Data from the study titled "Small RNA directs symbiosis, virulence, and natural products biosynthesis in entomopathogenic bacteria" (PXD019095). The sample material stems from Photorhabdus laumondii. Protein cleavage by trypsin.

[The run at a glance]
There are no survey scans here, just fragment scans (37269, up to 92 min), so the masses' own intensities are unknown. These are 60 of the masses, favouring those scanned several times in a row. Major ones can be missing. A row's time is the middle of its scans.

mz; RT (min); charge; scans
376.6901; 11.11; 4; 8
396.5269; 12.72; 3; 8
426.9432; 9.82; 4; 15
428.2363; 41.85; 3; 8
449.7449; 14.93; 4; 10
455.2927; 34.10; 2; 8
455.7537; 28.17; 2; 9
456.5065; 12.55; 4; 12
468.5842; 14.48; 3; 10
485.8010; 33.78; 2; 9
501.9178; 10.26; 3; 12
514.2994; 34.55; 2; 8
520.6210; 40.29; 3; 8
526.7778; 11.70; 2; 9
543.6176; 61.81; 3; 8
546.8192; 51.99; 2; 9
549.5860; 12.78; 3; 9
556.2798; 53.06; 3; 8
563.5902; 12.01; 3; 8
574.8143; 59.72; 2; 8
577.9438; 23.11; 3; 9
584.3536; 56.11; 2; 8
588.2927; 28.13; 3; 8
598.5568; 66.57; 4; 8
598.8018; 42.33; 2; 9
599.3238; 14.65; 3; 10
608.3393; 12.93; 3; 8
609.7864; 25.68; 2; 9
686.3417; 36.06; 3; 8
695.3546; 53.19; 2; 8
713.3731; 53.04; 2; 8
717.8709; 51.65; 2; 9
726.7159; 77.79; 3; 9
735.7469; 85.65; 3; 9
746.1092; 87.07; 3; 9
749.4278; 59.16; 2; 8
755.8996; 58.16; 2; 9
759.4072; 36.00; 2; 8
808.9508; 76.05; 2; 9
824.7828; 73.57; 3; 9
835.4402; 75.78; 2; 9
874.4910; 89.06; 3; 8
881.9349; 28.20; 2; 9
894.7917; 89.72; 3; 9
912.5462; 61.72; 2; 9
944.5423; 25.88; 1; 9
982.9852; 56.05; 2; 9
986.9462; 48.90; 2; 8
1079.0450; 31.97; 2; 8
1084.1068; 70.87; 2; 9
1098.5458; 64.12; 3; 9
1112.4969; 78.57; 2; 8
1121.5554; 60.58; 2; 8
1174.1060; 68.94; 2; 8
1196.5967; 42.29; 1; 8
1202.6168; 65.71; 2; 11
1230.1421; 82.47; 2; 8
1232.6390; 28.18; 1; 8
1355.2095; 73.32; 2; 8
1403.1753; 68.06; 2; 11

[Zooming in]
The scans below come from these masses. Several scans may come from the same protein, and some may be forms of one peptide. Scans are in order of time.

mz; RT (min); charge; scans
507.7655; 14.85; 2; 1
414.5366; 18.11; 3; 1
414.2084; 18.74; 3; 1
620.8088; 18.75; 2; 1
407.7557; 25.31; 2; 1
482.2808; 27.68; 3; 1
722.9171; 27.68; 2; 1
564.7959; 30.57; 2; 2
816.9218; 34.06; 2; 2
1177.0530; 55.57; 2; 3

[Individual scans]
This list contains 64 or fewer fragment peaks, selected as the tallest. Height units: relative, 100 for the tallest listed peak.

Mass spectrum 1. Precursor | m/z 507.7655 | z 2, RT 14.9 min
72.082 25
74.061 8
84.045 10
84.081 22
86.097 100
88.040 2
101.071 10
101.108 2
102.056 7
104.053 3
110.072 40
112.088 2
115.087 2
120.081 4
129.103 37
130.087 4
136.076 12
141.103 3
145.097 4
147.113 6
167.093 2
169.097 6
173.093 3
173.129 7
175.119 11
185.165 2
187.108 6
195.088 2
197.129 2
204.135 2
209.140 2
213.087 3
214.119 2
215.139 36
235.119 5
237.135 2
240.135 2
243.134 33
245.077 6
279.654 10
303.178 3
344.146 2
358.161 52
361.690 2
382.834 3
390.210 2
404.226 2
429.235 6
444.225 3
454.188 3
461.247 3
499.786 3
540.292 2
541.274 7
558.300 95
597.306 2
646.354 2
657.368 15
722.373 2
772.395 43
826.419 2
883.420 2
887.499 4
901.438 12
Explained peaks: y1+ +R 175.119, y2+ +Q 303.178, y3+ +S 390.210, y4+ +A 461.247, y5+ +P 558.300, y5++ 279.654, y6+ +V 657.368, y7+ +D 772.395, y8+ +E 901.438, b2+ +IE 243.134, b3+ +D 358.161, y4-NH3+ 444.225, y5-H2O+ 540.292, y5-NH3+ 541.274, y8-H2O+ 883.420, a2+ 215.139, int. PA-CO 141.103, int. PA 169.097, int. VP 197.129, int. ED 245.077, int. EDV 344.146, Imm-V 72.082, Imm-E-H2O 84.045, Imm-L/I 86.097, Imm-D 88.040, Imm-Q 101.071, Imm-E 102.056, Imm-R-NH3 112.088
Ranking:
1. IEDVPASQR - 0.99

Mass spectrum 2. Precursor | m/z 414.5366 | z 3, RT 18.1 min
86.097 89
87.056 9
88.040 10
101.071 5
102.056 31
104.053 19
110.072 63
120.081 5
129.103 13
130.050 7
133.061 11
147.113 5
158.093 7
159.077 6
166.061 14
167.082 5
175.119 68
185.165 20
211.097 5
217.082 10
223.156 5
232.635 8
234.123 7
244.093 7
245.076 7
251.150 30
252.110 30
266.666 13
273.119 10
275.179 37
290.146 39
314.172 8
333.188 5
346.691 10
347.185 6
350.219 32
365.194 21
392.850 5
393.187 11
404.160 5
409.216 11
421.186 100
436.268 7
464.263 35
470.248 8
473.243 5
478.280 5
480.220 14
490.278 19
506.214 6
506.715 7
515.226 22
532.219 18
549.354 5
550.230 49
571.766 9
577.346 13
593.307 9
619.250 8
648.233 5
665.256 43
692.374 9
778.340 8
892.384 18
Explained peaks: y1+ +R 175.119, y2+ +D 290.146, y3+ +M 421.186, y3++ 211.097, y4+ +E 550.230, y5+ +N(+0.98) 665.256, y6+ +L 778.340, y7+ +N 892.384, y8++ +H 515.226, y9++ +I 571.766, b3+ +VIH 350.219, b4+ +N 464.263, b4++ 232.635, b5+ +L 577.346, b6+ +N(+0.98) 692.374, b6++ 346.691, y1-NH3+ 158.093, y2-NH3+ 273.119, y3-NH3+ 404.160, y4-H2O+ 532.219, y5-NH3+ 648.233, y8-NH3++ 506.715, a2+ 185.165, a4+ 436.268, a5+ 549.354, int. N(+0.98)E-CO 217.082, int. IH-CO 223.156, int. N(+0.98)E 245.076, int. IH 251.150, int. HN 252.110, int. IHN 365.194, int. IHNL 478.280, int. HNLN(+0.98) 480.220, Imm-L/I 86.097, Imm-N 87.056, Imm-D 88.040, Imm-E 102.056, Imm-M 104.053, Imm-H 110.072
Ranking:
1. VIHNLN(+0.98)EMDR - 0.99

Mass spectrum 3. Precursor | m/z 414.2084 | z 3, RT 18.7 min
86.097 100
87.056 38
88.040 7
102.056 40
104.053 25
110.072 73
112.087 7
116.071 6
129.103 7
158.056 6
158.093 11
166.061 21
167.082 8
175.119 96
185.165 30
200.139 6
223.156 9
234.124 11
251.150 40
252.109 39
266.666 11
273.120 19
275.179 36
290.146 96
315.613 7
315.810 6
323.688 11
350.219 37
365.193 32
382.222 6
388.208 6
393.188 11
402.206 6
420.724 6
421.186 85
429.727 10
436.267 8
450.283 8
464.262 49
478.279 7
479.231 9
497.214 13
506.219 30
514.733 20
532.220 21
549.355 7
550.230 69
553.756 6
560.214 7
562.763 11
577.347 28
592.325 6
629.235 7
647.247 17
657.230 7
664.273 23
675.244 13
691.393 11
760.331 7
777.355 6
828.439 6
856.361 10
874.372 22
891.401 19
Compared with scan 2, this peptide measures about 0.98 Da lighter. Shared peaks include that scan's b3+, b4+, b5+, y1+, y2+, y3+ and y4+. Moved by the same mass, divided by the ion's charge: scan 2's b6+ to 691.393, y5+ to 664.273, y6+ to 777.355, y7+ to 891.401, y8++ to 514.733.
Explained peaks: y1+ +R 175.119, y2+ +D 290.146, y3+ +M 421.186, y4+ +E 550.230, y5+ +N 664.273, y6+ +L 777.355, y7+ +N 891.401, y8++ +H 514.733, b3+ +VIH 350.219, b4+ +N 464.262, b5+ +L 577.347, b6+ +N 691.393, y1-NH3+ 158.093, y2-NH3+ 273.120, y4-H2O+ 532.220, y5-NH3+ 647.247, y6-NH3+ 760.331, y7-NH3+ 874.372, y8-NH3++ 506.219, y9-NH3++ 562.763, b7-NH3++ 402.206, a2+ 185.165, a4+ 436.267, a5+ 549.355, int. IH-CO 223.156, int. IH 251.150, int. HN 252.109, int. IHN 365.193, int. IHNL 478.279, int. HNLN 479.231, Imm-L/I 86.097, Imm-N 87.056, Imm-D 88.040, Imm-E 102.056, Imm-M 104.053, Imm-H 110.072, Imm-R-NH3 112.087
Ranking:
1. VIHNLNEMDR - 0.99

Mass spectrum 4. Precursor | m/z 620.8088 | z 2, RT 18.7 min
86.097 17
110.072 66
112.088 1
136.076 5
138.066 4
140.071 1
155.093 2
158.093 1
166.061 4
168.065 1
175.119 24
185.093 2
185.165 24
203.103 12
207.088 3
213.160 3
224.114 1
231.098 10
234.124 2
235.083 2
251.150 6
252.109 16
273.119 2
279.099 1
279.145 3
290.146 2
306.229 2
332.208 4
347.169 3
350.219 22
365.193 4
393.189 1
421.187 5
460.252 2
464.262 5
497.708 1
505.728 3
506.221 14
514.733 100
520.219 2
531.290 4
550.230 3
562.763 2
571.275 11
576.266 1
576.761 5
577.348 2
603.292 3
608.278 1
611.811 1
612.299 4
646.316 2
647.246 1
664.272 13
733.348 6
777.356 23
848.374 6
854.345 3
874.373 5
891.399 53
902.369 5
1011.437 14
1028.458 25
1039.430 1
Same neutral mass as scan 3, in a different charge state and at about the same time. Shared peaks include scan 3's y1+, y2+, y3+, y4+, y5+, y6+, y7+ and y8++.
Explained peaks: y1+ +R 175.119, y2+ +D 290.146, y3+ +M 421.187, y4+ +E 550.230, y5+ +N 664.272, y6+ +L 777.356, y7+ +N 891.399, y8+ +H 1028.458, y8++ 514.733, y9++ +I 571.275, b2+ +VI 213.160, b3+ +H 350.219, b4+ +N 464.262, b5+ +L 577.348, y1-NH3+ 158.093, y2-NH3+ 273.119, y5-NH3+ 647.246, y7-NH3+ 874.373, y8-NH3+ 1011.437, y8-H2O++ 505.728, y8-NH3++ 506.221, y9-NH3++ 562.763, b3-H2O+ 332.208, a2+ 185.165, p-NH3++ 612.299, int. HN-CO 224.114, int. IH 251.150, int. HN 252.109, int. IHN 365.193, Imm-L/I 86.097, Imm-H 110.072, Imm-R-NH3 112.088
Ranking:
1. VIHNLNEMDR - 0.99

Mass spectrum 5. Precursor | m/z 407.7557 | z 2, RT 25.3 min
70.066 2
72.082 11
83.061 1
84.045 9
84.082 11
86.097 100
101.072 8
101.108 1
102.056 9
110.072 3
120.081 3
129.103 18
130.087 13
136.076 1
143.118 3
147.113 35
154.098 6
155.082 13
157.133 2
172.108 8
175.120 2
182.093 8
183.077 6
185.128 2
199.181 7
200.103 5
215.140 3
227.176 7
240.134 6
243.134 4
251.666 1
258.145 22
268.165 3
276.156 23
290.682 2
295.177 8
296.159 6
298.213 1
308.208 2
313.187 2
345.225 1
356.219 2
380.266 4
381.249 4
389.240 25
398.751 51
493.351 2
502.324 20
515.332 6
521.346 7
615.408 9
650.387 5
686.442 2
Explained peaks: y1+ +K 147.113, y2+ +E 276.156, y3+ +I 389.240, y4+ +L 502.324, y4++ 251.666, y5+ +L 615.408, y5++ 308.208, y6+ +A 686.442, b2+ +QA 200.103, b3+ +L 313.187, y1-H2O+ 129.103, y1-NH3+ 130.087, y2-H2O+ 258.145, b2-H2O+ 182.093, b2-NH3+ 183.077, b3-H2O+ 295.177, b3-NH3+ 296.159, b5-H2O+ 521.346, b6-H2O+ 650.387, a1+ 101.072, a2+ 172.108, p-H2O++ 398.751, int. AL-CO 157.133, int. AL 185.128, int. LL-CO 199.181, int. IE-CO 215.140, int. LL 227.176, int. IE 243.134, int. ALL 298.213, int. LIE 356.219, Imm-E-H2O 84.045, Imm-K-NH3 84.082, Imm-L/I 86.097, Imm-K 101.108, Imm-E 102.056
Ranking:
1. QALLIEK - 0.99

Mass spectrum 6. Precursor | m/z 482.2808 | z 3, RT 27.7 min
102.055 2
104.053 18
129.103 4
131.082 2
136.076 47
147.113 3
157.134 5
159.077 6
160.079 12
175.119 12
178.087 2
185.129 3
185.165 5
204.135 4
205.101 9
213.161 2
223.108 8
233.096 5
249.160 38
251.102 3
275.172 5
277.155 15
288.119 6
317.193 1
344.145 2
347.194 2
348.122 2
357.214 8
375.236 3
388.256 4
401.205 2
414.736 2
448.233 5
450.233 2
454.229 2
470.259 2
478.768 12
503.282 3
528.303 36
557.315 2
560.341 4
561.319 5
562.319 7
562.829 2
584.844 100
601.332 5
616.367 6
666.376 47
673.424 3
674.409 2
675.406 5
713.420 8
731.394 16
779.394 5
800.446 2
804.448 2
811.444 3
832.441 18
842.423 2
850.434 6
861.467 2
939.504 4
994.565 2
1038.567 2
Explained peaks: y1+ +R 175.119, y3+ +TV 375.236, y5+ +PE 601.332, y7++ +AR 414.736, y8++ +Q 478.768, y9++ +V 528.303, y10++ +I 584.844, y11++ +Y 666.376, b2+ +LY 277.155, y7-NH3+ 811.444, y8-NH3+ 939.504, y8-NH3++ 470.259, y9-NH3+ 1038.567, a2+ 249.160, int. IV-CO 185.165, int. IV 213.161, Imm-E 102.055, Imm-Y 136.076
Ranking:
1. LYIVQARPETVR - 0.99
Likely interfering peptide: MTDLDLAGK (2+), giving y1+ 147.113, y2+ 204.135, b2+ 233.096, y3+ 275.172, b3+ 348.122, y4+ 388.256, y5+ 503.282, y6+ 616.367, y7+ 731.394, y8+ 832.441

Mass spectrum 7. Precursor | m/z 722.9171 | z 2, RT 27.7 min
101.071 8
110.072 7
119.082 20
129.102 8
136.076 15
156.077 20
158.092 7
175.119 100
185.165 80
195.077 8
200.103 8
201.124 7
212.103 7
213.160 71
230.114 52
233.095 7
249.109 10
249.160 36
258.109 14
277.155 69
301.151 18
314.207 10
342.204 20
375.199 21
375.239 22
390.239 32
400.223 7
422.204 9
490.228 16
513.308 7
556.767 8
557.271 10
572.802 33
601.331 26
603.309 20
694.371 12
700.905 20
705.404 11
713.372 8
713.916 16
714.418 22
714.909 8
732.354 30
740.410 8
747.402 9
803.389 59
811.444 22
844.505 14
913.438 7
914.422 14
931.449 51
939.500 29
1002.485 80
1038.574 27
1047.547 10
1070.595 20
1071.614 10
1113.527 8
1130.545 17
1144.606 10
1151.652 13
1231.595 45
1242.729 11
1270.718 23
The same neutral mass as scan 6, at another charge and at about the same time. Shared peaks include that scan's b2+, y1+, y3+ and y5+.
Explained peaks: y1+ +R 175.119, y3+ +TV 375.239, y5+ +PE 601.331, b2+ +LY 277.155, b3+ +I 390.239, b7+ 844.505, b9+ +PE 1070.595, b11+ +TV 1270.718, y1-NH3+ 158.092, y6-NH3+ 740.410, y7-NH3+ 811.444, y8-NH3+ 939.500, y9-NH3+ 1038.574, y10-NH3+ 1151.652, a2+ 249.160, a11+ 1242.729, p-H2O++ 713.916, Imm-Q 101.071, Imm-Y 136.076, p-H2O++ M+1 714.418, p-H2O++ M+2 714.909, b9+ M+1 1071.614
Ranking:
1. LYIVQARPETVR - 0.90
Likely interfering peptide: IVTQAQAEIDAER (2+), giving b2+ 213.160, b3+ 314.207, y3+ 375.199, y4+ 490.228, b5+ 513.308, y5+ 603.309, y6+ 732.354, y7+ 803.389, y8+ 931.449, y9+ 1002.485, y10+ 1130.545, y11+ 1231.595

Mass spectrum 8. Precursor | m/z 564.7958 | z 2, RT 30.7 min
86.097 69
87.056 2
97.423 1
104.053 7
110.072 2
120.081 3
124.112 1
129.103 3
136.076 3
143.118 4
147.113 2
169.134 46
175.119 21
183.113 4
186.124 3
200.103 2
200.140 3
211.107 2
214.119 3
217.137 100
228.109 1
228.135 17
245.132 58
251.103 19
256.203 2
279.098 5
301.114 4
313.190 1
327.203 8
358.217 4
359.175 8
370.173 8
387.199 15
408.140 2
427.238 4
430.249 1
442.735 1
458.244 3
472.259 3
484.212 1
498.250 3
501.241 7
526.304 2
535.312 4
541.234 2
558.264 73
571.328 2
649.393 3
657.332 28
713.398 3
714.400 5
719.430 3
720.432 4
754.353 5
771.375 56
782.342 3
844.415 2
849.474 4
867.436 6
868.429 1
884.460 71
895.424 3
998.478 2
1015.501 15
Explained peaks: y1+ +R 175.119, y3+ +PD 387.199, y4+ +N 501.241, y5+ +G 558.264, y6+ +V 657.332, y7+ +N 771.375, y8+ +L 884.460, y8++ 442.735, y9+ +M 1015.501, b2+ +IM 245.132, b3+ +L 358.217, b4+ +N 472.259, b5+ +V 571.328, y3-NH3+ 370.173, y4-NH3+ 484.212, y5-NH3+ 541.234, y7-NH3+ 754.353, y8-NH3+ 867.436, y9-NH3+ 998.478, a2+ 217.137, int. NV-CO 186.124, int. LN-CO 200.140, int. NV 214.119, int. LN 228.135, int. LNV 327.203, int. MLN 359.175, int. MLNV 458.244, Imm-L/I 86.097, Imm-N 87.056, Imm-M 104.053, y8-NH3+ M+1 868.429
Ranking:
1. IMLNVGNPDR - 0.99

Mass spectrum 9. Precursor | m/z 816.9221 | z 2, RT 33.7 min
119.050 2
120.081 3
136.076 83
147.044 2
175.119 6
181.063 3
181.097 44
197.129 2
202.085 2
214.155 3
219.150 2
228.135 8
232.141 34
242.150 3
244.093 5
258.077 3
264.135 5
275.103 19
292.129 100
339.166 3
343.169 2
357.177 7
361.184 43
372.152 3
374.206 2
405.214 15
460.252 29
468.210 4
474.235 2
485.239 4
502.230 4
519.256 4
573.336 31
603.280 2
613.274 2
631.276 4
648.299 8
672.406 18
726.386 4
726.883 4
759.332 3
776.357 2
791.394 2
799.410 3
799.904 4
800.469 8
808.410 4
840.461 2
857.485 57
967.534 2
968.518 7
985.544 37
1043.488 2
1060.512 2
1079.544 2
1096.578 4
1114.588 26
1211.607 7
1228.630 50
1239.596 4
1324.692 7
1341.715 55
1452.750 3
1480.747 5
Explained peaks: y1+ +R 175.119, y2+ +G 232.141, y3+ +E 361.184, y4+ +V 460.252, y5+ +L 573.336, y6+ +V 672.406, y7+ +Q 800.469, y8+ +G 857.485, y9+ +Q 985.544, y10+ +E 1114.588, y11+ +N 1228.630, y12+ +L 1341.715, b2+ +YQ 292.129, b3+ +L 405.214, b4+ +N 519.256, b5+ +E 648.299, b6+ +Q 776.357, b9+ +GQV 1060.512, y3-H2O+ 343.169, y8-NH3+ 840.461, y9-H2O+ 967.534, y9-NH3+ 968.518, y10-H2O+ 1096.578, y11-NH3+ 1211.607, y12-NH3+ 1324.692, y13-NH3+ 1452.750, y13-H2O++ 726.386, y13-NH3++ 726.883, b2-NH3+ 275.103, b4-NH3+ 502.230, b5-NH3+ 631.276, b6-NH3+ 759.332, b9-NH3+ 1043.488, a2+ 264.135, p-NH3++ 808.410, int. QL-CO 214.155, int. LN 228.135, int. QL 242.150, int. NE 244.093, int. LNE-H2O 339.166, int. LNE 357.177, int. NEQ 372.152, int. QLNE 485.239, Imm-Y 136.076
Ranking:
1. YQLNEQGQVLVEGR - 0.99

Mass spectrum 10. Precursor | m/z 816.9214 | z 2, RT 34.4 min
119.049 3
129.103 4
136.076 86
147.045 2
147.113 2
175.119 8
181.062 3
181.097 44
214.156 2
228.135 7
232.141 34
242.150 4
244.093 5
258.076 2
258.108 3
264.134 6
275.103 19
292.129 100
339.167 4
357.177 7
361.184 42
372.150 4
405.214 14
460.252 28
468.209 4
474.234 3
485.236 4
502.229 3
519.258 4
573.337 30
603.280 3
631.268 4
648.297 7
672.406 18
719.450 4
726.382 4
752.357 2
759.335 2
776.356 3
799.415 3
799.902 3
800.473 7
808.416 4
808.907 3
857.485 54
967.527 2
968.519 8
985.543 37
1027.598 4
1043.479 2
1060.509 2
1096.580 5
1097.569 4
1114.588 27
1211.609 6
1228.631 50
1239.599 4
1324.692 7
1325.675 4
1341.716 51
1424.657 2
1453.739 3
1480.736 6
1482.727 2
The same precursor as scan 9. The peaks in common include that scan's y4+, y5+, y6+, y8+, y9+, y10+, y11+ and y12+.
Explained peaks: y1+ +R 175.119, y2+ +G 232.141, y3+ +E 361.184, y4+ +V 460.252, y5+ +L 573.337, y6+ +V 672.406, y8+ +GQ 857.485, y9+ +Q 985.543, y10+ +E 1114.588, y11+ +N 1228.631, y12+ +L 1341.716, b2+ +YQ 292.129, b3+ +L 405.214, b4+ +N 519.258, b5+ +E 648.297, b6+ +Q 776.356, b9+ +GQV 1060.509, y9-H2O+ 967.527, y9-NH3+ 968.519, y10-H2O+ 1096.580, y10-NH3+ 1097.569, y11-NH3+ 1211.609, y12-NH3+ 1324.692, y13-H2O++ 726.382, b2-NH3+ 275.103, b4-NH3+ 502.229, b5-NH3+ 631.268, b6-NH3+ 759.335, b9-NH3+ 1043.479, a2+ 264.134, p-NH3++ 808.416, int. QL-CO 214.156, int. LN 228.135, int. QL 242.150, int. NE 244.093, int. EQ 258.108, int. LNE-H2O 339.167, int. LNE 357.177, int. NEQ 372.150, int. QLNE 485.236, Imm-Y 136.076, p-NH3++ M+1 808.907, y12-NH3+ M+1 1325.675
Ranking:
1. YQLNEQGQVLVEGR - 0.99

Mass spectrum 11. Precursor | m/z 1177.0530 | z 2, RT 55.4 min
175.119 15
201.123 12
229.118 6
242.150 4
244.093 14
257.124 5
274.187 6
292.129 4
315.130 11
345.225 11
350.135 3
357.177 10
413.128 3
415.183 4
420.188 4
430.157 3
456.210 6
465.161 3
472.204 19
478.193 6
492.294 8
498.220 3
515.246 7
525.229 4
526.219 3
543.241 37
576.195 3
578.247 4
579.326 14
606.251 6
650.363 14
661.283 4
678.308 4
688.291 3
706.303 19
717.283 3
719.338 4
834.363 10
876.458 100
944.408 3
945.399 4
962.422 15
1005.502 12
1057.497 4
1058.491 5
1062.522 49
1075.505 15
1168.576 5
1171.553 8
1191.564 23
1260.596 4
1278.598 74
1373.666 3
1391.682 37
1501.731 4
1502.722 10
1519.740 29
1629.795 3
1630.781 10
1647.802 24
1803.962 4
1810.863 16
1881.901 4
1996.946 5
Explained peaks: y1+ +R 175.119, y2+ +V 274.187, y3+ +A 345.225, y4+ +F 492.294, y5+ +S 579.326, y6+ +A 650.363, y8+ +PE 876.458, y9+ +E 1005.502, y10+ +G 1062.522, y11+ +E 1191.564, y12+ +S 1278.598, y13+ +L 1391.682, y14+ +Q 1519.740, y15+ +Q 1647.802, y16+ +Y 1810.863, y17+ +A 1881.901, b2+ +DI 229.118, b3+ +Q 357.177, b4+ +D 472.204, b5+ +A 543.241, b6+ +Y 706.303, b7+ +Q 834.363, b8+ +Q 962.422, b9+ +L 1075.505, y12-H2O+ 1260.596, y13-H2O+ 1373.666, y14-H2O+ 1501.731, y14-NH3+ 1502.722, y15-H2O+ 1629.795, y15-NH3+ 1630.781, b5-H2O+ 525.229, b5-NH3+ 526.219, b6-H2O+ 688.291, b8-H2O+ 944.408, b8-NH3+ 945.399, b9-H2O+ 1057.497, a2+ 201.123, a5+ 515.246, a6+ 678.308, int. IQ 242.150, int. QD 244.093, int. QQ 257.124, int. YQ 292.129, int. QDA 315.130, int. DAY 350.135, int. YQQ 420.188, int. QDAY 478.193, b9-H2O+ M+1 1058.491
Ranking:
1. DIQDAYQQLSEGEPEASFAVR - 0.99

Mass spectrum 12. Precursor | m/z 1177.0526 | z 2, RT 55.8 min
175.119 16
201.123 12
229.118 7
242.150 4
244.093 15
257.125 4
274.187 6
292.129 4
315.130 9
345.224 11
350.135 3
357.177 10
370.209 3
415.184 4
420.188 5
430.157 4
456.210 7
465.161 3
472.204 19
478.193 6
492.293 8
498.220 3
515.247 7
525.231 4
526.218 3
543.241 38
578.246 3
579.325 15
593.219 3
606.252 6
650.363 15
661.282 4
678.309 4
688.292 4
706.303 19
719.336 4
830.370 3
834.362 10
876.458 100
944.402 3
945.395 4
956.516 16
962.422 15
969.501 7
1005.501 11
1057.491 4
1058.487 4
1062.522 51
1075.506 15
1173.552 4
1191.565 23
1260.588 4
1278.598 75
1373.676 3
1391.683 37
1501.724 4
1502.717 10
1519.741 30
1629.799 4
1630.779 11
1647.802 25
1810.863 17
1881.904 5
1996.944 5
Same precursor as scan 11 and at about the same time. Shared peaks include that scan's y10+, y11+, y12+, y13+, y14+, y15+, y16+ and y17+.
Explained peaks: y1+ +R 175.119, y2+ +V 274.187, y3+ +A 345.224, y4+ +F 492.293, y5+ +S 579.325, y6+ +A 650.363, y8+ +PE 876.458, y9+ +E 1005.501, y10+ +G 1062.522, y11+ +E 1191.565, y12+ +S 1278.598, y13+ +L 1391.683, y14+ +Q 1519.741, y15+ +Q 1647.802, y16+ +Y 1810.863, y17+ +A 1881.904, y18+ +D 1996.944, b2+ +DI 229.118, b3+ +Q 357.177, b4+ +D 472.204, b5+ +A 543.241, b6+ +Y 706.303, b7+ +Q 834.362, b8+ +Q 962.422, b9+ +L 1075.506, y11-H2O+ 1173.552, y12-H2O+ 1260.588, y13-H2O+ 1373.676, y14-H2O+ 1501.724, y14-NH3+ 1502.717, y15-H2O+ 1629.799, y15-NH3+ 1630.779, b5-H2O+ 525.231, b5-NH3+ 526.218, b6-H2O+ 688.292, b8-NH3+ 945.395, b9-H2O+ 1057.491, b9-NH3+ 1058.487, a2+ 201.123, a5+ 515.247, a6+ 678.309, int. IQ 242.150, int. QD 244.093, int. QQ 257.125, int. YQ 292.129, int. QDA 315.130, int. DAY 350.135, int. QQL 370.209, int. YQQ 420.188, int. QDAY 478.193
Ranking:
1. DIQDAYQQLSEGEPEASFAVR - 0.99

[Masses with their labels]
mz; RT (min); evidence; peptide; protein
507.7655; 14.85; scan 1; IEDVPASQR; ppsA
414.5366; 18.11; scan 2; VIHNLN(+0.98)EMDR; ppsA
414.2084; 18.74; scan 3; VIHNLNEMDR; ppsA
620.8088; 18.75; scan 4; VIHNLNEMDR; ppsA
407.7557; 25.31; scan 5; QALLIEK; ppsA
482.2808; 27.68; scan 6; LYIVQARPETVR; ppsA
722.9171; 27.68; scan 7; LYIVQARPETVR; ppsA
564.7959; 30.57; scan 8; IMLNVGNPDR; ppsA
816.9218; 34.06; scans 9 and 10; YQLNEQGQVLVEGR; ppsA
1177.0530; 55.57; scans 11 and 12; DIQDAYQQLSEGEPEASFAVR; ppsA

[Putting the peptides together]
- Scans 1, 2, 3, 4, 5, 6, 7, 8, 9, 10, 11 and 12: 7 peptides of Phosphoenolpyruvate synthase (ppsA, A0A6L9JID2). These scans cover residues 108-128, 282-290, 306-312, 331-342, 351-364, 377-386 and 487-496 of its 792 residues.